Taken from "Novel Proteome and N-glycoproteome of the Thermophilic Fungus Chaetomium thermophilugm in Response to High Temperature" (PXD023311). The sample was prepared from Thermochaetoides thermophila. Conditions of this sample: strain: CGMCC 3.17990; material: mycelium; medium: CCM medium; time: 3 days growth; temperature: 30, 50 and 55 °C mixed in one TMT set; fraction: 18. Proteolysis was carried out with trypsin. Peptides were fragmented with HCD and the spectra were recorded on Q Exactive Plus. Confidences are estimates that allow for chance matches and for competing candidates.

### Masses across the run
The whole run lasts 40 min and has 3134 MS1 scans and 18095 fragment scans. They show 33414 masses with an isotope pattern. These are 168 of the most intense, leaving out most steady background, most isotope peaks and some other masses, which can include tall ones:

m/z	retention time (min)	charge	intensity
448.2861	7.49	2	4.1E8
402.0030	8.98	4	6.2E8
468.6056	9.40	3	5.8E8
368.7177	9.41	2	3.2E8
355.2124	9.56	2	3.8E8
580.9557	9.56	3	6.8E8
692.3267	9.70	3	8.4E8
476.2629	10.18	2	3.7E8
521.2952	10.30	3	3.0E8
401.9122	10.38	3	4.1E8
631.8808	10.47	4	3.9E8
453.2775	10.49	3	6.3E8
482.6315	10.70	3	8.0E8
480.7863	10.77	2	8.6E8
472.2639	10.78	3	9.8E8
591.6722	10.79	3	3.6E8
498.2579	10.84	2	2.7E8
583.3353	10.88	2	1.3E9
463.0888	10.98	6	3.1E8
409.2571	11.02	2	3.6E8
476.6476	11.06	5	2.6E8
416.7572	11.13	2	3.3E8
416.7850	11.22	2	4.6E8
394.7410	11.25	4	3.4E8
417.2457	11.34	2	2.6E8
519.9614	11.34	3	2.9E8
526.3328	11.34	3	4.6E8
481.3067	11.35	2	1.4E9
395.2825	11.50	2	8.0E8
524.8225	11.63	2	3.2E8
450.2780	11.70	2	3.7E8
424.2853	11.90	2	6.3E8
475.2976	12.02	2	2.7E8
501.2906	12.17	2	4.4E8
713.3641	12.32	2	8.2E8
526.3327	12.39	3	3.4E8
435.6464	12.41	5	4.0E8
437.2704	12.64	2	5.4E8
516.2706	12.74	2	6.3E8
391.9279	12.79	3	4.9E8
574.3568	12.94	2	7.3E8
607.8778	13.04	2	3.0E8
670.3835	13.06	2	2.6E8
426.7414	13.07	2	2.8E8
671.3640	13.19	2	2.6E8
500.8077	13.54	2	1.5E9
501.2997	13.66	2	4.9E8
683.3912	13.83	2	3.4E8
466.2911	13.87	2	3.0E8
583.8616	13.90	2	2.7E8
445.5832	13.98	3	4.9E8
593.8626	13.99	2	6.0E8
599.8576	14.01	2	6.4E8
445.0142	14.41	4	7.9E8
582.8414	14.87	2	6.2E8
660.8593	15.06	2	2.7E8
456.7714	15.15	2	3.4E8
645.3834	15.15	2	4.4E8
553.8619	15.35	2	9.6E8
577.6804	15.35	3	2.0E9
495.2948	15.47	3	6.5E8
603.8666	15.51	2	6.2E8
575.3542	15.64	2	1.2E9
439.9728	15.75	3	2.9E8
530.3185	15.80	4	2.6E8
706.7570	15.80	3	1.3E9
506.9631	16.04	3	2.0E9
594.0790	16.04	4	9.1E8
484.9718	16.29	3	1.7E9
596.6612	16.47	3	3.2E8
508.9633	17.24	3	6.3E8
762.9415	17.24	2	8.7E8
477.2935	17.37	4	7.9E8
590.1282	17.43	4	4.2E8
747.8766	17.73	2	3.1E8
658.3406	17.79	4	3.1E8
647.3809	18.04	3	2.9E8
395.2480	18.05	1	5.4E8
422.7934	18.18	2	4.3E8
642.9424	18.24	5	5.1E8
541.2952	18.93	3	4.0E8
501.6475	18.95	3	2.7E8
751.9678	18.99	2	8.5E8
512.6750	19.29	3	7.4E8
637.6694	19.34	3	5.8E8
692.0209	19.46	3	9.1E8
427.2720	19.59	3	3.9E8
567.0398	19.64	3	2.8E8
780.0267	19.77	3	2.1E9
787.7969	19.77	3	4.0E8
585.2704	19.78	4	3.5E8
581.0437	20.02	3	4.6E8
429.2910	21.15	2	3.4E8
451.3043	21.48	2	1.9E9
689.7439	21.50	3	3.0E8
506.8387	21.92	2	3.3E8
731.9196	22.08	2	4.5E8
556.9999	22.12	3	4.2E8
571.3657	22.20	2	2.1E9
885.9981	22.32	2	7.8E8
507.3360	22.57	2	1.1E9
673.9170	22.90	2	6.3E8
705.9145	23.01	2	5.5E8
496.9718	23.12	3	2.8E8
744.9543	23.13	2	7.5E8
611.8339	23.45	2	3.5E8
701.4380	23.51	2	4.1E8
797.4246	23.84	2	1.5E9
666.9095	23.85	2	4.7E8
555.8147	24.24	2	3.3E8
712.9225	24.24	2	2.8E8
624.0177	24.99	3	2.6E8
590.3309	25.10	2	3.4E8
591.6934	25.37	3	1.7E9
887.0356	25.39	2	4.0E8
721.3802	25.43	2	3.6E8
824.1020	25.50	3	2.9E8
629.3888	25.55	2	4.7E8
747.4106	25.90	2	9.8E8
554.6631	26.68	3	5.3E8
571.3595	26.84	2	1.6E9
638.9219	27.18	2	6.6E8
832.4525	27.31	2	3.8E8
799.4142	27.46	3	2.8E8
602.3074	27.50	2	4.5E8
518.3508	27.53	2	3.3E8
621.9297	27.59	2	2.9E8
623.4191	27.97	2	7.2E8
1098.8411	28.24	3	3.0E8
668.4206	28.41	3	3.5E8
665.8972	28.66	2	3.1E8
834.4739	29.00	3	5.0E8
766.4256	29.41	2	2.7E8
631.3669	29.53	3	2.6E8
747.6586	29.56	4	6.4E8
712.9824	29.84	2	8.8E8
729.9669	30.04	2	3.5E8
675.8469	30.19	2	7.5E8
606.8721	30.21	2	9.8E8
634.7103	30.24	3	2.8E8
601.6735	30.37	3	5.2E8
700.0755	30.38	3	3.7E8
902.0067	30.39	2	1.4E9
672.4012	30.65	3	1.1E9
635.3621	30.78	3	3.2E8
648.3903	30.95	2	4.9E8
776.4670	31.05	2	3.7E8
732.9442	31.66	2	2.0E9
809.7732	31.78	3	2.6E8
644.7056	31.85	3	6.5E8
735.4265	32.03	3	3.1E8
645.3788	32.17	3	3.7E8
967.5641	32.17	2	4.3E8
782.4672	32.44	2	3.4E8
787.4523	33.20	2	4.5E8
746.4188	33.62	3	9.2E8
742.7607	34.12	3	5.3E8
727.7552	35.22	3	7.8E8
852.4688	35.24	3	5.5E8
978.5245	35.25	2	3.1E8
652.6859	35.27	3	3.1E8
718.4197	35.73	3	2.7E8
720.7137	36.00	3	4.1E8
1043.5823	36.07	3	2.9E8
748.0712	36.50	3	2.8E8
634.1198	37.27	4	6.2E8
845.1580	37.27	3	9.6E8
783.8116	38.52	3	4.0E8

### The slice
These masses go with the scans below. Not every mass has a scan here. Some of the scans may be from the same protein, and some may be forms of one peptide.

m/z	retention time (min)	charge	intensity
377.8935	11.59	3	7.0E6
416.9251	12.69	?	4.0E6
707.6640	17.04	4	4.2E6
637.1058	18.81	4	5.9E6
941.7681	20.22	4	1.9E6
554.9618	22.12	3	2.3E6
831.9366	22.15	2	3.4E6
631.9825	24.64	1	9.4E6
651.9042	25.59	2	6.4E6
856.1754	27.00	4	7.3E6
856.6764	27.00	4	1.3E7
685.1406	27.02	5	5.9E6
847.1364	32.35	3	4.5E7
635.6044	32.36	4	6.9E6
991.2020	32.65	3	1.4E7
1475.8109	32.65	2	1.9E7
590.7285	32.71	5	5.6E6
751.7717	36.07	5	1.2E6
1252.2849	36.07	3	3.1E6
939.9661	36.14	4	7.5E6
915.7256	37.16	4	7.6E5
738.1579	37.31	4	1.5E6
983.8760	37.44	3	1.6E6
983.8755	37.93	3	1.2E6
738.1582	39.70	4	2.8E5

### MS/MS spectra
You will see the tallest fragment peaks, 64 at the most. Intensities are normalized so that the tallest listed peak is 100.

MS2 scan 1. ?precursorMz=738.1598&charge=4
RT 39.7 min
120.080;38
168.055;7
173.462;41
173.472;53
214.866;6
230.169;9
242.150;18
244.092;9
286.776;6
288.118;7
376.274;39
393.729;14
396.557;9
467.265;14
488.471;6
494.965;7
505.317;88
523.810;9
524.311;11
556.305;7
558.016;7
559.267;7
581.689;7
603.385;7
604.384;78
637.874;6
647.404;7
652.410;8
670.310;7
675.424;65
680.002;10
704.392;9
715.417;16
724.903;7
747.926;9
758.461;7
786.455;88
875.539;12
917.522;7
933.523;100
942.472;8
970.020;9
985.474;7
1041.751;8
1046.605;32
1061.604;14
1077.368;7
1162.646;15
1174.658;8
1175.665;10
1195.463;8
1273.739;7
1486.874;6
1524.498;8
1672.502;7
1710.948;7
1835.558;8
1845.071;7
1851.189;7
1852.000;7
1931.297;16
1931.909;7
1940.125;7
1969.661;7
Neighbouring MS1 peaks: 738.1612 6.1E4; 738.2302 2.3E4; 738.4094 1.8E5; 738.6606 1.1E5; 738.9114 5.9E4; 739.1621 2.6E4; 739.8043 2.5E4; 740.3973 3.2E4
Assignments:
* 120.080 = F immonium
* 230.169 = intact tag
* 242.150 = internal LQ
* 244.092 = internal DQ
* 288.118 = internal TGE
* 376.274 = y1
* 505.317 = y2
* 604.384 = y3
* 675.424 = y4
* 715.417 = b5
* 758.461 = a6
* 786.455 = b6
* 875.539 = y6
* 933.523 = b7
* 1046.605 = b8
* 1061.604 = y8
* 1162.646 = y9
* 1174.658 = b9
* 1175.665 = b9 M+1
* 1273.739 = b10
Candidate: (+229.16)-IVTDGAFLQVDQSAITGESLAVEK(+229.16)
Conf.: 99%

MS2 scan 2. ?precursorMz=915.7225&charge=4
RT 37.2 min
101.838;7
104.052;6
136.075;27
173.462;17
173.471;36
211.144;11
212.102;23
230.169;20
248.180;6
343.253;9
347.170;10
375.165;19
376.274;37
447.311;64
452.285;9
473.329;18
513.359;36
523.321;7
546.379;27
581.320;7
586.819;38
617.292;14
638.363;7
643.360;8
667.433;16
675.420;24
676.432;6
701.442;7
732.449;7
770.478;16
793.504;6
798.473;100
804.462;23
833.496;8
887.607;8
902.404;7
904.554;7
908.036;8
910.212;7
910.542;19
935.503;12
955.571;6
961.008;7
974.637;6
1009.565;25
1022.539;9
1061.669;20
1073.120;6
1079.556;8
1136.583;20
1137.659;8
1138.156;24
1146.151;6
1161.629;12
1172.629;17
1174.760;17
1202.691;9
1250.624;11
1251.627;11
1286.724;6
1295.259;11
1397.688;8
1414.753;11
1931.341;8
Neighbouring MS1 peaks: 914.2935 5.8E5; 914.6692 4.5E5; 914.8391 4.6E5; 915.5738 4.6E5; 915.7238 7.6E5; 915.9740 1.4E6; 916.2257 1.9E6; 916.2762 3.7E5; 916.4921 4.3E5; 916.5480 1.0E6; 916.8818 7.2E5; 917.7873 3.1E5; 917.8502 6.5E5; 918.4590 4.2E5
Assignments:
* 104.052 = M immonium
* 136.075 = Y immonium
* 211.144 = internal LP
* 212.102 = internal PN
* 230.169 = intact tag
* 347.170 = internal QAF
* 375.165 = internal PNY
* 376.274 = y1
* 447.311 = y2
* 452.285 = internal PLLQ
* 513.359 = b3
* 523.321 = internal PLLQA
* 546.379 = y3
* 617.292 = internal PNYLE
* 667.433 = b5
* 675.420 = y4
* 770.478 = a6
* 798.473 = b6
* 804.462 = y5
* 935.503 = y6
* 1009.565 = b8
* 1022.539 = y7
* 1079.556 = y8
* 1136.583 = y9
* 1172.629 = b9
* 1250.624 = y10
* 1251.627 = y10 M+1
* 1397.688 = y11
* 1414.753 = b11
Candidate: (+229.16)-GLLPGMPNYLEYYPLLQAFNGGSMEEVAK(+229.16)
Conf.: 98%

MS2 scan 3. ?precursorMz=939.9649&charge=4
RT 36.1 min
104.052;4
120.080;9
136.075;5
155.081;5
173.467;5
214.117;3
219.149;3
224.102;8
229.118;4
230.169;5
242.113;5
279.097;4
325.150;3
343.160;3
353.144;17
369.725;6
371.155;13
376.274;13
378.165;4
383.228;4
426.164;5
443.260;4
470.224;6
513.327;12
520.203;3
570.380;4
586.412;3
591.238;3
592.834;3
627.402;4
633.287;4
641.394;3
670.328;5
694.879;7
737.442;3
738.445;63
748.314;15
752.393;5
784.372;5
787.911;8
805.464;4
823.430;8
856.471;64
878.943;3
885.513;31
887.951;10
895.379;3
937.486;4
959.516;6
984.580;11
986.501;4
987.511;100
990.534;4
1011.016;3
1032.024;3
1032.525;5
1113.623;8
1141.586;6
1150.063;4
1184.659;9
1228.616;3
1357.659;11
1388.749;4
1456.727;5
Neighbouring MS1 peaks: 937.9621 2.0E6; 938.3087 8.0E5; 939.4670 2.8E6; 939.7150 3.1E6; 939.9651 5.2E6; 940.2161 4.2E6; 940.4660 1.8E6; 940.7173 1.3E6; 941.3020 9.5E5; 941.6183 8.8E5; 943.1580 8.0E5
Assignments:
* 104.052 = M immonium
* 120.080 = F immonium
* 136.075 = Y immonium
* 155.081 = internal PG
* 224.102 = internal PGS-H2O
* 229.118 = internal EV
* 230.169 = intact tag
* 242.113 = internal PGS
* 279.097 = internal YD
* 369.725 = y4++
* 371.155 = internal PGSE
* 376.274 = y1
* 378.165 = internal VYD
* 426.164 = internal YDF
* 443.260 = y5++
* 470.224 = internal PGSEV
* 570.380 = b4
* 592.834 = y8++
* 627.402 = b5
* 633.287 = internal PGSEVY
* 641.394 = y3
* 694.879 = y10++
* 738.445 = y4
* 752.393 = y11++
* 787.911 = y12++
* 823.430 = y13++
* 856.471 = b8
* 878.943 = y14-H2O++
* 885.513 = y5
* 887.951 = y14++
* 937.486 = y15++
* 959.516 = a9
* 984.580 = y6
* 987.511 = b9
* 1011.016 = y16++
* 1113.623 = y7
* 1141.586 = b11
* 1150.063 = y18++
* 1184.659 = y8
* 1228.616 = b12
* 1357.659 = b13
* 1388.749 = y10
* 1456.727 = b14
Candidate: (+229.16)-LGLGGGGDMPGSEVYDFVEAADGFAEVFPQHK(+229.16) via the M+2 peak
Conf.: 99%

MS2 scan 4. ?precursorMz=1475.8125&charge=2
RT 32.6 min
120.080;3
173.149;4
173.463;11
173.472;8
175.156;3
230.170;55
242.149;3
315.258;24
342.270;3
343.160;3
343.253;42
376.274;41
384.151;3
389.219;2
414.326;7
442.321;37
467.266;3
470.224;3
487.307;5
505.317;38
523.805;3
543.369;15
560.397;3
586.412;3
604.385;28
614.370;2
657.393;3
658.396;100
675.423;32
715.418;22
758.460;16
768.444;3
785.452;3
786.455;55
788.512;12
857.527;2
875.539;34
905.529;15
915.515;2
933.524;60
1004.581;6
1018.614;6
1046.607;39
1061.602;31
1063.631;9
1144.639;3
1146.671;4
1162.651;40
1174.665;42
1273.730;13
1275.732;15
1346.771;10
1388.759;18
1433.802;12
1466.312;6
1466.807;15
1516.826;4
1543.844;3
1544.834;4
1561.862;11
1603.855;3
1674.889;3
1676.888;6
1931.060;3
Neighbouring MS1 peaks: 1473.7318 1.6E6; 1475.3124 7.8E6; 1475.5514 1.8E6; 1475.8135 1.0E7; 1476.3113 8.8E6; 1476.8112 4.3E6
Assignments:
* 120.080 = F immonium
* 230.170 = intact tag
* 242.149 = internal LQ
* 315.258 = a1
* 343.160 = internal QVD
* 343.253 = b1
* 376.274 = y1
* 389.219 = internal FLQ
* 414.326 = a2
* 442.321 = b2
* 487.307 = y2-H2O
* 505.317 = y2
* 543.369 = b3
* 604.385 = y3
* 658.396 = b4
* 675.423 = y4
* 715.418 = b5
* 758.460 = a6
* 768.444 = b6-H2O
* 786.455 = b6
* 788.512 = y5
* 857.527 = y6-H2O
* 875.539 = y6
* 905.529 = a7
* 915.515 = b7-H2O
* 933.524 = b7
* 1004.581 = y7
* 1018.614 = a8
* 1046.607 = b8
* 1061.602 = y8
* 1144.639 = y9-H2O
* 1146.671 = a9
* 1162.651 = y9
* 1174.665 = b9
* 1273.730 = b10
* 1275.732 = y10
* 1346.771 = y11
* 1388.759 = b11
* 1433.802 = y12
* 1466.312 = precursor-H2O++
* 1466.807 = precursor-NH3++
* 1516.826 = b12
* 1543.844 = y13-H2O
* 1544.834 = y13-NH3
* 1561.862 = y13
* 1603.855 = b13
* 1674.889 = b14
* 1676.888 = y14
Candidate: (+229.16)-IVTDGAFLQVDQSAITGESLAVEK(+229.16) via the M+1 peak
Conf.: 99%

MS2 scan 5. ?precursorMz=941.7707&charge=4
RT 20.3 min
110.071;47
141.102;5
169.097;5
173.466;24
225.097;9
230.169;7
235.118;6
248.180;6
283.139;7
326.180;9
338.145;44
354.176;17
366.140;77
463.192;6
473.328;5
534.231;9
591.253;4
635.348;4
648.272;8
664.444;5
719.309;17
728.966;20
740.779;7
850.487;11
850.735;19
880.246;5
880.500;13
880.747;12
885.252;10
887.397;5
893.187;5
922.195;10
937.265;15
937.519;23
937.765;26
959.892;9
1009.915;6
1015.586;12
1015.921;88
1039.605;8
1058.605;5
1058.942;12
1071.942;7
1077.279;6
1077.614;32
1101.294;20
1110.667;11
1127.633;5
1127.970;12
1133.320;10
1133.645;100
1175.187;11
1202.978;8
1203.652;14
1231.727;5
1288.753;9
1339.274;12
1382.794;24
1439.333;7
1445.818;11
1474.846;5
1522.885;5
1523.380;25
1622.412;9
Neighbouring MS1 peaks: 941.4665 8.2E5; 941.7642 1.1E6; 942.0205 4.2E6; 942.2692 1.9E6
Assignments:
* 110.071 = H immonium
* 141.102 = internal PA-CO
* 169.097 = internal PA
* 230.169 = intact tag
* 235.118 = internal HP
* 283.139 = internal PAGG
* 338.145 = a3
* 354.176 = internal PAGGA
* 366.140 = b3
* 463.192 = b4
* 473.328 = y2
* 534.231 = b5
* 591.253 = b6
* 648.272 = b7
* 664.444 = y7++
* 719.309 = b8
* 728.966 = y8++
* 740.779 = y13+++
* 850.487 = y26++++
* 850.735 = y26++++ M+1
* 887.397 = b10
* 893.187 = y17+++
* 922.195 = y18+++
* 937.265 = precursor-H2O++++
* 937.519 = precursor-NH3++++
* 937.765 = precursor-NH3++++ M+1
* 959.892 = y19+++
* 1015.921 = y21+++
* 1039.605 = y22+++
* 1058.605 = y23+++
* 1058.942 = y23+++ M+1
* 1077.614 = y24+++
* 1101.294 = y25+++
* 1110.667 = y13++
* 1133.645 = y26+++
* 1175.187 = y14++
* 1231.727 = y15++
* 1288.753 = y16++
* 1339.274 = y17++
* 1382.794 = y18++
* 1439.333 = y19++
* 1474.846 = y20++
* 1523.380 = y21++
Candidate: (+42.01)-ADHPAGGAPALSTNIESGK(+229.16)FDEK(+229.16)EVIRPK(+229.16)
Conf.: 99%

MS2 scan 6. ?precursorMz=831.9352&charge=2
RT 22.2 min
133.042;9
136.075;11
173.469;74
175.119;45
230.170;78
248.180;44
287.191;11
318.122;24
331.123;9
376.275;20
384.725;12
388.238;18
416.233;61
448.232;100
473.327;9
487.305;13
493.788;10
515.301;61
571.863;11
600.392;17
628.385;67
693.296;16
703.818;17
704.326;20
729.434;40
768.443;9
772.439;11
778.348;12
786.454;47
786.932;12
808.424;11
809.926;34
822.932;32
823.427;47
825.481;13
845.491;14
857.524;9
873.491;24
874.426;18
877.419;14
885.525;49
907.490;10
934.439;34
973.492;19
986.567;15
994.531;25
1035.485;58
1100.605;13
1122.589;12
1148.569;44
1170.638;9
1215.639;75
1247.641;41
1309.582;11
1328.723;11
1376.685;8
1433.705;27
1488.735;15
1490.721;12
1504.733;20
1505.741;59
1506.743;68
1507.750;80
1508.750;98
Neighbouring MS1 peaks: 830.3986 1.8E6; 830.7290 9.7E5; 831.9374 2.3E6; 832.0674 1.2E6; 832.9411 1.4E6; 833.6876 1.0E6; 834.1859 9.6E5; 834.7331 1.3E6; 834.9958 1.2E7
Assignments:
* 133.042 = C(cam) immonium
* 175.119 = y1
* 230.170 = intact tag
* 287.191 = b1
* 318.122 = y2-NH3
* 331.123 = internal TND
* 388.238 = a2
* 416.233 = b2
* 448.232 = y3
* 487.305 = a3
* 515.301 = b3
* 600.392 = a4
* 628.385 = b4
* 729.434 = b5
* 768.443 = b6-H2O
* 778.348 = y6
* 786.454 = b6
* 822.932 = precursor-H2O++
* 823.427 = precursor-NH3++
* 857.524 = a7
* 877.419 = y7
* 885.525 = b7
* 934.439 = y8
* 986.567 = b8
* 1035.485 = y9
* 1100.605 = b9
* 1148.569 = y10
* 1215.639 = b10
* 1247.641 = y11
* 1328.723 = b11
* 1376.685 = y12
Candidate: (+229.16)-GEVLTGVTNDLC(+57.02)R
Conf.: 99%

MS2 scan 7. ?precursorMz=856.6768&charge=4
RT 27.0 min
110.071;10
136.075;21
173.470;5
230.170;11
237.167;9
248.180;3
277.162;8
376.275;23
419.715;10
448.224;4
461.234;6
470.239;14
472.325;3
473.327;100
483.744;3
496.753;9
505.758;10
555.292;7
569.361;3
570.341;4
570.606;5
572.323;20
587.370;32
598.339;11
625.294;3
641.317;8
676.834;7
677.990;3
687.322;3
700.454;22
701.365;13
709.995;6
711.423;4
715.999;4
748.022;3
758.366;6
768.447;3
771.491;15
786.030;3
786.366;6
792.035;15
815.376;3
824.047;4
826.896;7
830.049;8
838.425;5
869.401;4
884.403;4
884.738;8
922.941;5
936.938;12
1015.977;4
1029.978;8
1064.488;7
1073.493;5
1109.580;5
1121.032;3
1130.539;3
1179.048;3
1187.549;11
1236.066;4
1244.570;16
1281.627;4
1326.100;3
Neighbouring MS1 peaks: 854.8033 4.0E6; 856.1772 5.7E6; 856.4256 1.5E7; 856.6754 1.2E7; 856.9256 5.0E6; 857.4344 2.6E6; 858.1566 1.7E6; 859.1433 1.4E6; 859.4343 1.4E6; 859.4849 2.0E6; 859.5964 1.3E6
Assignments:
* 110.071 = H immonium
* 136.075 = Y immonium
* 230.170 = intact tag
* 237.167 = y2++
* 376.275 = y1
* 419.715 = b5++
* 461.234 = b6-H2O++
* 470.239 = b6++
* 473.327 = y2
* 496.753 = b7-H2O++
* 505.758 = b7++
* 555.292 = b8++
* 569.361 = y3-H2O
* 570.341 = y3-NH3
* 570.606 = b14+++
* 572.323 = b3
* 587.370 = y3
* 641.317 = b10++
* 676.834 = b11++
* 700.454 = y4
* 701.365 = b4
* 715.999 = b17+++
* 758.366 = b12++
* 771.491 = y5
* 792.035 = b19+++
* 826.896 = b13++
* 830.049 = b20+++
* 838.425 = b5
* 884.403 = b21+++
* 884.738 = b21+++ M+1
* 936.938 = b15++
* 1029.978 = b16++
* 1064.488 = b17-H2O++
* 1073.493 = b17++
* 1109.580 = b8
* 1121.032 = b18-H2O++
* 1187.549 = b19++
* 1236.066 = b20-NH3++
* 1244.570 = b20++
* 1281.627 = b10
* 1326.100 = b21++
Candidate: (+229.16)-NIDEHTAVGDAYHGYWSLDNYALNPK(+229.16) via the M+2 peak
Conf.: 99%

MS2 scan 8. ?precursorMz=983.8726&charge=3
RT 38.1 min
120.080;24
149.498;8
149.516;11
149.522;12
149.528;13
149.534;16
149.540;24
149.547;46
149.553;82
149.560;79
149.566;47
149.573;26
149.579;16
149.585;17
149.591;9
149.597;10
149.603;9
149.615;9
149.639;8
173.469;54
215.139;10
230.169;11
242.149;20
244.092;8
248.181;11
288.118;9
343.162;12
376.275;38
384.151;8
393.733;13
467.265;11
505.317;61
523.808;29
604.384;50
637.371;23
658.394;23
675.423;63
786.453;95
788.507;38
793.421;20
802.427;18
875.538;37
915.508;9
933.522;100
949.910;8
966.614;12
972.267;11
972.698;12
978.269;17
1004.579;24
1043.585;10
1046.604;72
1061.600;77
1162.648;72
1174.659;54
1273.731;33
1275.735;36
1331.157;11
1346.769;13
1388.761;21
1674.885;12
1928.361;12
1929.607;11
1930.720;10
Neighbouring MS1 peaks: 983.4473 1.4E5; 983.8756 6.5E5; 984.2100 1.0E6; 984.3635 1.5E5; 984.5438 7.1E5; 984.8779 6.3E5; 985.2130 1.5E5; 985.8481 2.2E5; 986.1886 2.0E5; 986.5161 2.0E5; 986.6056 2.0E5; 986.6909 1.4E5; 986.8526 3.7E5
Same neutral mass as scan 1, at another charge, but 2 min earlier. Shared peaks include scan 1's b10, y1, y2, y3, y4, y6, y8 and y9.
Assignments:
* 120.080 = F immonium
* 215.139 = internal IT
* 230.169 = intact tag
* 242.149 = internal LQ
* 244.092 = internal DQ
* 288.118 = internal TGE
* 343.162 = internal QVD
* 376.275 = y1
* 505.317 = y2
* 604.384 = y3
* 658.394 = b4
* 675.423 = y4
* 786.453 = b6
* 788.507 = y5
* 875.538 = y6
* 915.508 = b7-H2O
* 933.522 = b7
* 1004.579 = y7
* 1043.585 = y8-H2O
* 1046.604 = b8
* 1061.600 = y8
* 1162.648 = y9
* 1174.659 = b9
* 1273.731 = b10
* 1275.735 = y10
* 1346.769 = y11
* 1388.761 = b11
* 1674.885 = b14
Candidate: (+229.16)-IVTDGAFLQVDQSAITGESLAVEK(+229.16)
Conf.: 99%

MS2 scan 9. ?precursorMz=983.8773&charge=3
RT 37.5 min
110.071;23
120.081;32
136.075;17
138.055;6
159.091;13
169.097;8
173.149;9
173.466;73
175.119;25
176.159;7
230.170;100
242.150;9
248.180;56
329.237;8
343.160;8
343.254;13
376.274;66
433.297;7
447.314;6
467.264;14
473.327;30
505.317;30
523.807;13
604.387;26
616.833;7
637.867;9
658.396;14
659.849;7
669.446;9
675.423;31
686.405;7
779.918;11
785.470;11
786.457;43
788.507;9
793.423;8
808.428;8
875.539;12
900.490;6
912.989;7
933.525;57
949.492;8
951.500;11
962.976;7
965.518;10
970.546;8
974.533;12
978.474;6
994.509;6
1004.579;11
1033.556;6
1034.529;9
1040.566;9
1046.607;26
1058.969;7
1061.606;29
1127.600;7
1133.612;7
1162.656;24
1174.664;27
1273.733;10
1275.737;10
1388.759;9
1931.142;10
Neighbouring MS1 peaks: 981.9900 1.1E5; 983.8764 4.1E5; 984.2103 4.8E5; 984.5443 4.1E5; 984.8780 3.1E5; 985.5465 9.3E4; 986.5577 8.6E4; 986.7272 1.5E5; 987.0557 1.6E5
The same neutral mass as scan 1, at another charge, but 2 min earlier. Shared peaks include scan 1's b10, y1, y2, y3, y4, y6, y8 and y9.
Assignments:
* 120.081 = F immonium
* 230.170 = intact tag
* 242.150 = internal LQ
* 343.160 = internal QVD
* 343.254 = b1
* 376.274 = y1
* 505.317 = y2
* 604.387 = y3
* 658.396 = b4
* 675.423 = y4
* 786.457 = b6
* 788.507 = y5
* 875.539 = y6
* 933.525 = b7
* 1004.579 = y7
* 1046.607 = b8
* 1061.606 = y8
* 1162.656 = y9
* 1174.664 = b9
* 1273.733 = b10
* 1275.737 = y10
* 1388.759 = b11
Candidate: (+229.16)-IVTDGAFLQVDQSAITGESLAVEK(+229.16)
Conf.: 99%

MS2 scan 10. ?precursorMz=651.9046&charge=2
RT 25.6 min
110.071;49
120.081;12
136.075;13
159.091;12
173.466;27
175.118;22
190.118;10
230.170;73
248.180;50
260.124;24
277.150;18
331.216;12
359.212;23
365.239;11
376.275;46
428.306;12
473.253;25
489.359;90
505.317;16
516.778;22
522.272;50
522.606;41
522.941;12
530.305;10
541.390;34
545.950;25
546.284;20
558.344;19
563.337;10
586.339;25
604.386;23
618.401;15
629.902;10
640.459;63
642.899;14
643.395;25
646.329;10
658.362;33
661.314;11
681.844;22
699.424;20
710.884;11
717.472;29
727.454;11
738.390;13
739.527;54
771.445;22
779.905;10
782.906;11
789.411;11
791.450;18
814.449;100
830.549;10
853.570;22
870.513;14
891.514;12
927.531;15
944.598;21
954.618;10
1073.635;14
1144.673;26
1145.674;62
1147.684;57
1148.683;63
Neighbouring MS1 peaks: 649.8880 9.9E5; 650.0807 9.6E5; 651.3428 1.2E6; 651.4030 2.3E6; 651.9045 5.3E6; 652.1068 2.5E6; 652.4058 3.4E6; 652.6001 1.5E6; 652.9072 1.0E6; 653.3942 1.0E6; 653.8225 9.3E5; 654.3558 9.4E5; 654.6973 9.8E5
Assignments:
* 230.170 = intact tag
* 331.216 = a1
* 359.212 = b1
* 376.275 = y1
* 473.253 = b2
* 489.359 = y2
* 558.344 = a3
* 586.339 = b3
* 604.386 = y3
* 642.899 = precursor-H2O++
* 643.395 = precursor-NH3++
* 699.424 = b4
* 717.472 = y4
* 814.449 = b5
* 830.549 = y5
* 927.531 = b6
* 944.598 = y6
Candidate: (+229.16)-ENILDLK(+229.16)
Conf.: 99%

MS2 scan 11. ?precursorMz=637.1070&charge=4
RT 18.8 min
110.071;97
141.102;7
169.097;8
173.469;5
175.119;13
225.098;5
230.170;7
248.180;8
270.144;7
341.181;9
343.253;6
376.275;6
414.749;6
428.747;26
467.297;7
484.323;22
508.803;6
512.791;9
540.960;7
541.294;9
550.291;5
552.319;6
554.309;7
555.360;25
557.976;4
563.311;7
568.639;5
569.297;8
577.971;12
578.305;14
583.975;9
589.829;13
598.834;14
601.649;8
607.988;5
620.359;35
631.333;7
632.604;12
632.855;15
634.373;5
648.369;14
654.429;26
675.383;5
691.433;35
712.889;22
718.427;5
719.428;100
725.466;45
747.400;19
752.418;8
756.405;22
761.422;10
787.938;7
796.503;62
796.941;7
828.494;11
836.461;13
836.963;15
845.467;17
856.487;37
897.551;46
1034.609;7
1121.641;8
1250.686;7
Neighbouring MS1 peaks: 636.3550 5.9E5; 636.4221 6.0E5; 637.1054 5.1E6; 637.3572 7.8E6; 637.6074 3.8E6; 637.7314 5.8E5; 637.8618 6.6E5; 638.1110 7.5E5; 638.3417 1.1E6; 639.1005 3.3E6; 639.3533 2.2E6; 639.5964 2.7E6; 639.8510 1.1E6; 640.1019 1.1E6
Assignments:
* 110.071 = H immonium
* 141.102 = internal PA-CO
* 169.097 = internal PA
* 175.119 = y1
* 225.098 = internal SH
* 230.170 = intact tag
* 270.144 = internal PAT
* 341.181 = internal PATA
* 343.253 = b1
* 428.747 = b6++
* 467.297 = y4-NH3
* 484.323 = y4
* 508.803 = y10-H2O++
* 512.791 = b8++
* 550.291 = b14+++
* 552.319 = y11-H2O++
* 554.309 = b9-H2O++
* 555.360 = y5
* 563.311 = b9++
* 583.975 = b15+++
* 589.829 = b10-H2O++
* 598.834 = b10++
* 620.359 = b4
* 631.333 = b17+++
* 632.604 = precursor-H2O++++
* 632.855 = precursor-NH3++++
* 648.369 = b11++
* 654.429 = y6
* 675.383 = y13++
* 691.433 = a5
* 712.889 = b12++
* 719.428 = b5
* 725.466 = y7
* 747.400 = b13-H2O++
* 752.418 = y15-H2O++
* 756.405 = b13++
* 761.422 = y15++
* 787.938 = y16-H2O++
* 796.503 = y8
* 796.941 = y16++
* 828.494 = a6
* 836.461 = y17-H2O++
* 836.963 = y17-H2O++ M+1
* 845.467 = y17++
* 856.487 = b6
* 897.551 = y9
* 1034.609 = y10
* 1121.641 = y11
* 1250.686 = y12
Candidate: (+229.16)-IYGGVHPATAVESHTAAVAPLVR
Conf.: 99%

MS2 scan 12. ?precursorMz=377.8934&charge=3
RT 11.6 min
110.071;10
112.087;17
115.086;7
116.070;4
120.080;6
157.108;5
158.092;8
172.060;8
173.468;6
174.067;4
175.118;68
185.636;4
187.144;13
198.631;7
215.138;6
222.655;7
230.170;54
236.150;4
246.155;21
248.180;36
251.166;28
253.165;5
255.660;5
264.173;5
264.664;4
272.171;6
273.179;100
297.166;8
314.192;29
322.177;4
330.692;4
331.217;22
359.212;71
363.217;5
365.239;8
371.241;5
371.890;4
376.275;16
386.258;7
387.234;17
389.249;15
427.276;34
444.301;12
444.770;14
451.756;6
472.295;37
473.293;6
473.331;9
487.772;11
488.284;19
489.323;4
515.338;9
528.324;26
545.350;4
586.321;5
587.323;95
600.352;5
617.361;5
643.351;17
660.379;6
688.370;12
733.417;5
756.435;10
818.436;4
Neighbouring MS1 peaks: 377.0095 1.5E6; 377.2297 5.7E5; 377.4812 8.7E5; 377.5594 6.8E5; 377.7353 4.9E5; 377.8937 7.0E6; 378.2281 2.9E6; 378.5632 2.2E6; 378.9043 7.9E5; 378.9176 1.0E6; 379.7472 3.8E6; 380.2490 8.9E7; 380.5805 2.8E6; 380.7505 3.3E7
Assignments:
* 112.087 = R-NH3 immonium
* 157.108 = y1-H2O
* 158.092 = y1-NH3
* 175.118 = y1
* 187.144 = internal TL-CO
* 215.138 = internal TL
* 222.655 = y3++
* 230.170 = intact tag
* 264.173 = y4-H2O++
* 264.664 = y4-NH3++
* 273.179 = y4++
* 314.192 = y2-NH3
* 322.177 = y5-NH3++
* 330.692 = y5++
* 331.217 = y2
* 359.212 = b1
* 371.241 = internal TLR
* 371.890 = precursor-H2O+++
* 387.234 = y6++
* 427.276 = y3-NH3
* 444.301 = y3
* 472.295 = b2
* 528.324 = y4-NH3
* 545.350 = y4
* 587.323 = b3
* 643.351 = y5-NH3
* 660.379 = y5
* 688.370 = b4
* 756.435 = y6-NH3
Candidate: (+229.16)-ELDTLRR
Conf.: 99%

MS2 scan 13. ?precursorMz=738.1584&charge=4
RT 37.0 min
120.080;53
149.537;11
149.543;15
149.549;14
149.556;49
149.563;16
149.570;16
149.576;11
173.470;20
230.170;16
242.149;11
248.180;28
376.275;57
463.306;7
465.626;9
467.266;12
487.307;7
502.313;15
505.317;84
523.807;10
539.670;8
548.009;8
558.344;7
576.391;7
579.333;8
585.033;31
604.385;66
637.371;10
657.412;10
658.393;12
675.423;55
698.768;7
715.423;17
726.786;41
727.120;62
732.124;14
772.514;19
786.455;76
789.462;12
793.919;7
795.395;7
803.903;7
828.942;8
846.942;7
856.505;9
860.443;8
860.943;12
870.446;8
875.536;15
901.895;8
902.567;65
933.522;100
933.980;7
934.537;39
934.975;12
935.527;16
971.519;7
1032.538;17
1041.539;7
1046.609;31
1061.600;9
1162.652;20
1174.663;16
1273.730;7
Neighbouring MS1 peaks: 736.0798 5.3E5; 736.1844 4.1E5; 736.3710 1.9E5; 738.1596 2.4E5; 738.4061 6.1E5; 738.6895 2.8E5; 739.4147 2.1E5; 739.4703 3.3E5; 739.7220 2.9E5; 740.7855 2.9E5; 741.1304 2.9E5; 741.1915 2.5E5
Same neutral mass as scan 9, in a different charge state and at about the same time. Shared peaks include that scan's b10, y1, y2, y3, y4, y6, y8 and y9.
Assignments:
* 120.080 = F immonium
* 230.170 = intact tag
* 242.149 = internal LQ
* 376.275 = y1
* 487.307 = y2-H2O
* 505.317 = y2
* 604.385 = y3
* 657.412 = y4-H2O
* 658.393 = b4
* 675.423 = y4
* 715.423 = b5
* 786.455 = b6
* 875.536 = y6
* 933.522 = b7
* 1046.609 = b8
* 1061.600 = y8
* 1162.652 = y9
* 1174.663 = b9
* 1273.730 = b10
Candidate: (+229.16)-IVTDGAFLQVDQSAITGESLAVEK(+229.16)
Conf.: 99%

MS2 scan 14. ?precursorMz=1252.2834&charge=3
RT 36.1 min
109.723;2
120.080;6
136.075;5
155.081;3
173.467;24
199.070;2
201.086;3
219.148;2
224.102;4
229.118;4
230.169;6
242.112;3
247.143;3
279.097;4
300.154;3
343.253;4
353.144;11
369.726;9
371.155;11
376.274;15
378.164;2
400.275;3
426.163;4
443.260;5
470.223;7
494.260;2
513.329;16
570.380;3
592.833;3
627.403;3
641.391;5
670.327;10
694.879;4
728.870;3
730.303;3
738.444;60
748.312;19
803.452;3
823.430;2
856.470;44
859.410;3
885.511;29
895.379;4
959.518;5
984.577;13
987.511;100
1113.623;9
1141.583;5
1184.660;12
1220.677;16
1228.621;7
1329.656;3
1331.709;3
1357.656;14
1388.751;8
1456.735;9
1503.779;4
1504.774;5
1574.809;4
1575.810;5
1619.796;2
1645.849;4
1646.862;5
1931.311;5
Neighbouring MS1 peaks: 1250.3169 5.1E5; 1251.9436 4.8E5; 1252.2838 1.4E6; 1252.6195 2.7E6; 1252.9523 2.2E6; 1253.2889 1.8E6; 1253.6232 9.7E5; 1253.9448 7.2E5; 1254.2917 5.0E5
Assignments:
* 120.080 = F immonium
* 136.075 = Y immonium
* 155.081 = internal PG
* 201.086 = internal EA
* 219.148 = internal FV-CO
* 224.102 = internal PGS-H2O
* 229.118 = internal EV
* 230.169 = intact tag
* 242.112 = internal PGS
* 247.143 = internal FV
* 279.097 = internal YD
* 300.154 = internal VEA
* 343.253 = b1
* 369.726 = y4++
* 371.155 = internal PGSE
* 376.274 = y1
* 378.164 = internal VYD
* 400.275 = b2
* 426.163 = internal YDF
* 443.260 = y5++
* 470.223 = internal PGSEV
* 513.329 = y2
* 570.380 = b4
* 592.833 = y8++
* 627.403 = b5
* 641.391 = y3
* 694.879 = y10++
* 738.444 = y4
* 823.430 = y13++
* 856.470 = b8
* 885.511 = y5
* 959.518 = a9
* 984.577 = y6
* 987.511 = b9
* 1113.623 = y7
* 1141.583 = b11
* 1184.660 = y8
* 1228.621 = b12
* 1329.656 = a13
* 1357.656 = b13
* 1388.751 = y10
* 1456.735 = b14
* 1503.779 = y11
* 1504.774 = y11 M+1
* 1574.809 = y12
* 1575.810 = y12 M+1
* 1619.796 = b15
* 1645.849 = y13
* 1646.862 = y13 M+1
Candidate: (+229.16)-LGLGGGGDMPGSEVYDFVEAADGFAEVFPQHK(+229.16)
Conf.: 99%

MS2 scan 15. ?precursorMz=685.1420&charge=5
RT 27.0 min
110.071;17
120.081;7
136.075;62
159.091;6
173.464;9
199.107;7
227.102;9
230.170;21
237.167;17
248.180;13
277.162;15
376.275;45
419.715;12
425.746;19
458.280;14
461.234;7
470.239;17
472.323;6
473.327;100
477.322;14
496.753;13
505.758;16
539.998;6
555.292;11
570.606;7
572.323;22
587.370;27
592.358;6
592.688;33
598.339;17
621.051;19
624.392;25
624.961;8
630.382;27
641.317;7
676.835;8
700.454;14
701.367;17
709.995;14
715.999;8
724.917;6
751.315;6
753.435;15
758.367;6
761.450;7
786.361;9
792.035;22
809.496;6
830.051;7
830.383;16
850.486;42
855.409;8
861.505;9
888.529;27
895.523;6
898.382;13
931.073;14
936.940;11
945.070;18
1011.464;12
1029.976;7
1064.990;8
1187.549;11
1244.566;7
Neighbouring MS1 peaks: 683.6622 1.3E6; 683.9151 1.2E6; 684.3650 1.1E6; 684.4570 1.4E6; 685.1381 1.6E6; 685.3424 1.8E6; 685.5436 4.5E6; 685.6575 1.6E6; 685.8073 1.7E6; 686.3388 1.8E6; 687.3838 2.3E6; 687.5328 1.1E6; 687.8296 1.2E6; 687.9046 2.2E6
Assignments:
* 110.071 = H immonium
* 136.075 = Y immonium
* 159.091 = W immonium
* 230.170 = intact tag
* 237.167 = y2++
* 376.275 = y1
* 419.715 = b5++
* 461.234 = b6-H2O++
* 470.239 = b6++
* 473.327 = y2
* 496.753 = b7-H2O++
* 505.758 = b7++
* 555.292 = b8++
* 570.606 = b14+++
* 572.323 = b3
* 587.370 = y3
* 624.961 = b15+++
* 641.317 = b10++
* 676.835 = b11++
* 700.454 = y4
* 701.367 = b4
* 715.999 = b17+++
* 758.367 = b12++
* 792.035 = b19+++
* 830.051 = b20+++
* 830.383 = b20+++ M+1
* 855.409 = b14++
* 936.940 = b15++
* 1029.976 = b16++
* 1187.549 = b19++
* 1244.566 = b20++
Candidate: (+229.16)-NIDEHTAVGDAYHGYWSLDNYALNPK(+229.16)
Conf.: 99%

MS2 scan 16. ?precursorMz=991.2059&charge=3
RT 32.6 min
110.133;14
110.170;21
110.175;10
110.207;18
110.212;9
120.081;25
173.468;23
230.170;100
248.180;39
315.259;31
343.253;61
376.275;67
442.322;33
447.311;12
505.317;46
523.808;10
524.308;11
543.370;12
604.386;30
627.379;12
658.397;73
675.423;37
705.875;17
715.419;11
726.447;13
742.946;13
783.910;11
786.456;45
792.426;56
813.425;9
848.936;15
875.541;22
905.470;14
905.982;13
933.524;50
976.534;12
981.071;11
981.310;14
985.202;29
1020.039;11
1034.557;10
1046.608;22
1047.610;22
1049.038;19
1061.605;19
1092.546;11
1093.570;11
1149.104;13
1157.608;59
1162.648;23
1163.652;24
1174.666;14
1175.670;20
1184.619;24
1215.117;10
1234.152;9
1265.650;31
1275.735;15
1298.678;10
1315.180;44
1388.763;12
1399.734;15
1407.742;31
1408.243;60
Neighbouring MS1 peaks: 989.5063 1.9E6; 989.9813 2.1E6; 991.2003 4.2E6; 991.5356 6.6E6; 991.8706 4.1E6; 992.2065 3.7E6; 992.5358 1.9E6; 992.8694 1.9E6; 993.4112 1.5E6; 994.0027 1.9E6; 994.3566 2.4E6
Assignments: none made
Candidate: none found

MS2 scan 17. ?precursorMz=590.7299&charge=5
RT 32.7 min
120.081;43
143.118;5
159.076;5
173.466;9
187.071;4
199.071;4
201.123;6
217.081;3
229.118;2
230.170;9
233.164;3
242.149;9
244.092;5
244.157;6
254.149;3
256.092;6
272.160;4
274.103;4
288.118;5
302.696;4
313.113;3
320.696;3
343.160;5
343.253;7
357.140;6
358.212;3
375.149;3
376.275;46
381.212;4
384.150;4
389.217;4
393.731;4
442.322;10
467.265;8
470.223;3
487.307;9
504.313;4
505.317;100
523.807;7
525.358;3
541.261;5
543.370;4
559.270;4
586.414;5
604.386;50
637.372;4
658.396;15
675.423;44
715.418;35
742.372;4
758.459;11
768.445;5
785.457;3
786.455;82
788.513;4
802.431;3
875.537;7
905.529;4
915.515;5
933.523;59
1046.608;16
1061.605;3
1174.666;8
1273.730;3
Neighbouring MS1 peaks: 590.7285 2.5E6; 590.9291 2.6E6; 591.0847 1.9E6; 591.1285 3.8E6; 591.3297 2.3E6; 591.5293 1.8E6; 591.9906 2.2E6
The same neutral mass as scan 1, in a different charge state, but 7 min earlier. Shared peaks include that scan's b9, b10, y1, y2, y3, y4, y6 and y8.
Assignments:
* 120.081 = F immonium
* 159.076 = internal SA
* 187.071 = internal GE
* 199.071 = internal TD-H2O
* 201.123 = internal VT
* 217.081 = internal TD
* 229.118 = internal VE
* 230.170 = intact tag
* 242.149 = internal LQ
* 244.092 = internal DQ
* 244.157 = y2-H2O++
* 254.149 = internal SAI-H2O
* 256.092 = internal TDG-H2O
* 272.160 = internal SAI
* 274.103 = internal TDG
* 288.118 = internal TGE
* 302.696 = y3++
* 343.160 = internal QVD
* 343.253 = b1
* 375.149 = internal TGES
* 376.275 = y1
* 389.217 = internal FLQ
* 442.322 = b2
* 487.307 = y2-H2O
* 505.317 = y2
* 525.358 = b3-H2O
* 543.370 = b3
* 604.386 = y3
* 658.396 = b4
* 675.423 = y4
* 715.418 = b5
* 758.459 = a6
* 768.445 = b6-H2O
* 786.455 = b6
* 788.513 = y5
* 875.537 = y6
* 905.529 = a7
* 915.515 = b7-H2O
* 933.523 = b7
* 1046.608 = b8
* 1061.605 = y8
* 1174.666 = b9
* 1273.730 = b10
Candidate: (+229.16)-IVTDGAFLQVDQSAITGESLAVEK(+229.16)
Conf.: 99%

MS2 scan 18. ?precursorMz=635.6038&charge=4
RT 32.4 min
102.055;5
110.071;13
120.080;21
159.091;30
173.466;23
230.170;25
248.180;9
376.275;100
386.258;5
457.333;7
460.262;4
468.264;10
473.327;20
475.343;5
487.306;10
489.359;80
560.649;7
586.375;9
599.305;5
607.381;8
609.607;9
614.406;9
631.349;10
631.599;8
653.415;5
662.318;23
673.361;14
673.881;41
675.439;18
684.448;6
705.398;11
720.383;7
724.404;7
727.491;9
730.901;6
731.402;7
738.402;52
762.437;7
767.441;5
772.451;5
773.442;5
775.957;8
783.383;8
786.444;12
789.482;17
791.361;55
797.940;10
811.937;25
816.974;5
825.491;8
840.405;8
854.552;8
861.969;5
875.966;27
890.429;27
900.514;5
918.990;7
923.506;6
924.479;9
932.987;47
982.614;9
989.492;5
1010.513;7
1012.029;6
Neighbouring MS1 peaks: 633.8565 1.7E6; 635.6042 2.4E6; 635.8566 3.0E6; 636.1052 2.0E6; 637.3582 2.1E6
Assignments:
* 102.055 = E immonium
* 120.080 = F immonium
* 159.091 = W immonium
* 230.170 = intact tag
* 376.275 = y1
* 457.333 = internal VK(+229.16)
* 460.262 = b2
* 487.306 = internal K(+229.16)E
* 489.359 = y2
* 586.375 = internal VK(+229.16)E
* 631.349 = precursor-NH3++++
* 631.599 = precursor-NH3++++ M+1
* 662.318 = b4
* 673.881 = b8++
* 675.439 = y3
* 738.402 = b9++
* 762.437 = internal K(+229.16)EFQ
* 767.441 = y8-NH3++
* 772.451 = y4-NH3
* 775.957 = y8++
* 789.482 = y4
* 791.361 = b5
* 811.937 = b10++
* 816.974 = y9-NH3++
* 825.491 = y9++
* 875.966 = b11++
* 890.429 = b6
* 900.514 = y5-NH3
* 924.479 = b12-NH3++
* 932.987 = b12++
* 989.492 = b7
Candidate: (+229.16)-TESDEVVK(+229.16)EFQNWIK(+229.16)
Conf.: 99%
Another precursor seems to contribute: (+229.16)-LVLEVAQHLGENVVR (3+, m/z 635.71): y6 673.361, b4 684.448, y7 786.444, b6 854.552, y8 923.506, b7 982.614

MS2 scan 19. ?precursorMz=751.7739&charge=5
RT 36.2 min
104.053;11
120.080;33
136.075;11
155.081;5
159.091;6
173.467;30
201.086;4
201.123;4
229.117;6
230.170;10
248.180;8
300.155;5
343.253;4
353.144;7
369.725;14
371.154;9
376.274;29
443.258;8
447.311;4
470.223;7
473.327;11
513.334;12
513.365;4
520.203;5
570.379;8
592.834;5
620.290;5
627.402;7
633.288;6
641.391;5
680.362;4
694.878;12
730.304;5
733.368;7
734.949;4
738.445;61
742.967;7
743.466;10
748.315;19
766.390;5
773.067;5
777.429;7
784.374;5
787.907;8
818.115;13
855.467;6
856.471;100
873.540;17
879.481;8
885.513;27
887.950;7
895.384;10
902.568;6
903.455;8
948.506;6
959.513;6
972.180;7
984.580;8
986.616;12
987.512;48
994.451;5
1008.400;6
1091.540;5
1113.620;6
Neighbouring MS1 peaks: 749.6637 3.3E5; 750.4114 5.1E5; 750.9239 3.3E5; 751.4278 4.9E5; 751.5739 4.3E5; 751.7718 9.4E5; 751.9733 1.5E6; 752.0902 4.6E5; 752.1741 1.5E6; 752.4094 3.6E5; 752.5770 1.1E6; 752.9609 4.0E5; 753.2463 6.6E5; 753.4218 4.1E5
Same neutral mass as scan 14, in a different charge state and at about the same time. The peaks in common include scan 14's y4, y4++, y5, y5++, y6, y7, y8++ and y10++.
Assignments:
* 104.053 = M immonium
* 120.080 = F immonium
* 136.075 = Y immonium
* 155.081 = internal PG
* 201.086 = internal EA
* 201.123 = internal EV-CO
* 229.117 = internal EV
* 230.170 = intact tag
* 300.155 = internal VEA
* 343.253 = b1
* 369.725 = y4++
* 371.154 = internal PGSE
* 376.274 = y1
* 443.258 = y5++
* 470.223 = internal PGSEV
* 513.334 = y2
* 570.379 = b4
* 592.834 = y8++
* 627.402 = b5
* 633.288 = internal PGSEVY
* 641.391 = y3
* 694.878 = y10++
* 738.445 = y4
* 787.907 = y12++
* 856.471 = b8
* 885.513 = y5
* 887.950 = y14++
* 959.513 = a9
* 984.580 = y6
* 987.512 = b9
* 1113.620 = y7
Candidate: (+229.16)-LGLGGGGDMPGSEVYDFVEAADGFAEVFPQHK(+229.16)
Conf.: 99%

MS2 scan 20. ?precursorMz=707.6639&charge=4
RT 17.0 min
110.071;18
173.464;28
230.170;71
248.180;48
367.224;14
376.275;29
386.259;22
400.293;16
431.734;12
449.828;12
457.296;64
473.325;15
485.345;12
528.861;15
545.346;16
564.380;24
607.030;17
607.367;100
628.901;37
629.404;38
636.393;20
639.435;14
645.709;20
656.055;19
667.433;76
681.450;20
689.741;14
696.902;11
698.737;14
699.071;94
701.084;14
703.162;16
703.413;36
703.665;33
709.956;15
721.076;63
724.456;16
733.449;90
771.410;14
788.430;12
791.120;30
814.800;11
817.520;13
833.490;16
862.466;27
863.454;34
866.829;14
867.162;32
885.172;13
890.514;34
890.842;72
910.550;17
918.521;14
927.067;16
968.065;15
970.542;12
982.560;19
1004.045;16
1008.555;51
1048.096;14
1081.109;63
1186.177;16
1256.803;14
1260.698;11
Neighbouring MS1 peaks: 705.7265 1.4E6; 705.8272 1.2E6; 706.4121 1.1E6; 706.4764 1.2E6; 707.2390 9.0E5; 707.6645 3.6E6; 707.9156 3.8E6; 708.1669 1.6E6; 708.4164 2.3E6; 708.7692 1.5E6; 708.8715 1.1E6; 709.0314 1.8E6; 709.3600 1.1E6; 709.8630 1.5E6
Assignments:
* 230.170 = intact tag
* 367.224 = y4++
* 376.275 = y1
* 386.259 = b2
* 457.296 = b3
* 545.346 = y8+++
* 607.367 = y10+++
* 636.393 = y3
* 639.435 = a5
* 645.709 = y11+++
* 656.055 = b13+++
* 667.433 = b5
* 699.071 = b14+++
* 703.162 = precursor-H2O++++
* 703.413 = precursor-NH3++++
* 703.665 = precursor-NH3++++ M+1
* 721.076 = y13+++
* 733.449 = y4
* 791.120 = y15+++
* 814.800 = y16+++
* 817.520 = y8++
* 910.550 = y10++
* 968.065 = y11++
* 1008.555 = b8
* 1048.096 = b14++
* 1081.109 = y13++
* 1186.177 = y15++
Candidate: (+229.16)-GVAPLPEDGEGK(+229.16)K(+229.16)EPPYK(+229.16)
Conf.: 99%

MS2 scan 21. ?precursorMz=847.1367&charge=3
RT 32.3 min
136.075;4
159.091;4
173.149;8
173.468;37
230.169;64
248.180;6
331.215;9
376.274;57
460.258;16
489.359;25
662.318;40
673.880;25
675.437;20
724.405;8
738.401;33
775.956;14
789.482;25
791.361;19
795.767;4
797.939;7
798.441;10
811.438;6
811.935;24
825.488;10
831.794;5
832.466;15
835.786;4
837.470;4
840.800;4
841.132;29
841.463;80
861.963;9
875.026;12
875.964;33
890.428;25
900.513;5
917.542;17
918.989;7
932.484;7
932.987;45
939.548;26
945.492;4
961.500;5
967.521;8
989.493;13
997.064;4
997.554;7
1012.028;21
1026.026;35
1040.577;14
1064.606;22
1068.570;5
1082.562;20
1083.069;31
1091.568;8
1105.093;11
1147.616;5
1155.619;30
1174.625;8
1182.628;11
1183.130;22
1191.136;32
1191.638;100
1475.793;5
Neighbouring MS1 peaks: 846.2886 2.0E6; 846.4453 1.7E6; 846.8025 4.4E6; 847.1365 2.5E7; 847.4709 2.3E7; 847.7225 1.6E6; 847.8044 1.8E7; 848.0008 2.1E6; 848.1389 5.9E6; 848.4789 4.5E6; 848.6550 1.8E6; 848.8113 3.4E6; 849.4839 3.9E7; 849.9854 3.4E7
Same neutral mass as scan 18, in a different charge state and at about the same time. The peaks in common include scan 18's b11++, b12++, y1, y2, y3, y4, y8++ and y9++.
Assignments:
* 159.091 = W immonium
* 230.169 = intact tag
* 331.215 = b1
* 376.274 = y1
* 460.258 = b2
* 489.359 = y2
* 662.318 = b4
* 673.880 = b8++
* 675.437 = y3
* 738.401 = b9++
* 775.956 = y8++
* 789.482 = y4
* 791.361 = b5
* 811.935 = b10++
* 825.488 = y9++
* 841.132 = precursor-H2O+++
* 841.463 = precursor-NH3+++
* 875.026 = y10++
* 875.964 = b11++
* 890.428 = b6
* 900.513 = y5-NH3
* 917.542 = y5
* 932.987 = b12++
* 939.548 = y11++
* 961.500 = a7
* 989.493 = b7
* 997.064 = y12++
* 1026.026 = b13++
* 1040.577 = y13++
* 1064.606 = y6
* 1082.562 = b14++
* 1083.069 = b14++ M+1
* 1105.093 = y14++
* 1475.793 = b9
Candidate: (+229.16)-TESDEVVK(+229.16)EFQNWIK(+229.16)
Conf.: 99%

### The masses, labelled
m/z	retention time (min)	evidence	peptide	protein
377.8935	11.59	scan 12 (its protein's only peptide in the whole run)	(+229.16)-ELDTLRR	Uncharacterized protein (G0S472) (rests on one peptide)
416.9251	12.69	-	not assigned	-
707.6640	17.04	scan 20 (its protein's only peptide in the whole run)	(+229.16)-GVAPLPEDGEGK(+229.16)K(+229.16)EPPYK(+229.16)	OTU domain-containing protein (G0SDF4) (rests on one peptide)
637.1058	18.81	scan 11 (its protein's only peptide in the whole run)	(+229.16)-IYGGVHPATAVESHTAAVAPLVR	N(6)-L-threonylcarbamoyladenine synthase (G0SEV0) (rests on one peptide)
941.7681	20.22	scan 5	(+42.01)-ADHPAGGAPALSTNIESGK(+229.16)FDEK(+229.16)EVIRPK(+229.16)	Plasma membrane ATPase (G0S027)
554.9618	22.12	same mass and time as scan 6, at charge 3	(+229.16)-GEVLTGVTNDLC(+57.02)R	alpha-amylase (G0S3D9)
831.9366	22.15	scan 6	(+229.16)-GEVLTGVTNDLC(+57.02)R	alpha-amylase (G0S3D9)
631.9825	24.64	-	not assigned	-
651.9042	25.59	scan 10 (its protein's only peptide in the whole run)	(+229.16)-ENILDLK(+229.16)	Sm domain-containing protein (G0S0Y4) (rests on one peptide)
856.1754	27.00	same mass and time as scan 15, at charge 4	(+229.16)-NIDEHTAVGDAYHGYWSLDNYALNPK(+229.16)	alpha-amylase (G0S3D9)
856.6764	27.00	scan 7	(+229.16)-NIDEHTAVGDAYHGYWSLDNYALNPK(+229.16) via the M+2 peak	alpha-amylase (G0S3D9)
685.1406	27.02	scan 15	(+229.16)-NIDEHTAVGDAYHGYWSLDNYALNPK(+229.16)	alpha-amylase (G0S3D9)
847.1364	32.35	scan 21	(+229.16)-TESDEVVK(+229.16)EFQNWIK(+229.16)	alpha-amylase (G0S3D9)
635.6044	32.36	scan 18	(+229.16)-TESDEVVK(+229.16)EFQNWIK(+229.16)	alpha-amylase (G0S3D9)
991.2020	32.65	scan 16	not assigned	-
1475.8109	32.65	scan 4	(+229.16)-IVTDGAFLQVDQSAITGESLAVEK(+229.16) via the M+1 peak	Plasma membrane ATPase (G0S027)
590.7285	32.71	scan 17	(+229.16)-IVTDGAFLQVDQSAITGESLAVEK(+229.16)	Plasma membrane ATPase (G0S027)
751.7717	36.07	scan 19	(+229.16)-LGLGGGGDMPGSEVYDFVEAADGFAEVFPQHK(+229.16)	Plasma membrane ATPase (G0S027)
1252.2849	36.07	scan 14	(+229.16)-LGLGGGGDMPGSEVYDFVEAADGFAEVFPQHK(+229.16)	Plasma membrane ATPase (G0S027)
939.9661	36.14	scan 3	(+229.16)-LGLGGGGDMPGSEVYDFVEAADGFAEVFPQHK(+229.16) via the M+2 peak	Plasma membrane ATPase (G0S027)
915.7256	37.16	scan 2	(+229.16)-GLLPGMPNYLEYYPLLQAFNGGSMEEVAK(+229.16)	alpha-amylase (G0S3D9)
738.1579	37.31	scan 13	(+229.16)-IVTDGAFLQVDQSAITGESLAVEK(+229.16)	Plasma membrane ATPase (G0S027)
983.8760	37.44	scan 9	(+229.16)-IVTDGAFLQVDQSAITGESLAVEK(+229.16)	Plasma membrane ATPase (G0S027)
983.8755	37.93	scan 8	(+229.16)-IVTDGAFLQVDQSAITGESLAVEK(+229.16)	Plasma membrane ATPase (G0S027)
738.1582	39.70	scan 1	(+229.16)-IVTDGAFLQVDQSAITGESLAVEK(+229.16)	Plasma membrane ATPase (G0S027)

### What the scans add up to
- Scans 1, 3, 4, 5, 8, 9, 13, 14, 17 and 19: 3 peptides of Plasma membrane ATPase (CTHT_0008510, G0S027, Chaetomium thermophilum). These scans cover residues 2-30, 213-236 and 581-612 of its 917 residues.
- Scans 2, 6, 7, 15, 18 and 21: 4 peptides of alpha-amylase (CTHT_0020660, G0S3D9, Chaetomium thermophilum). These scans cover residues 88-113, 201-215, 252-264 and 269-297 of its 533 residues.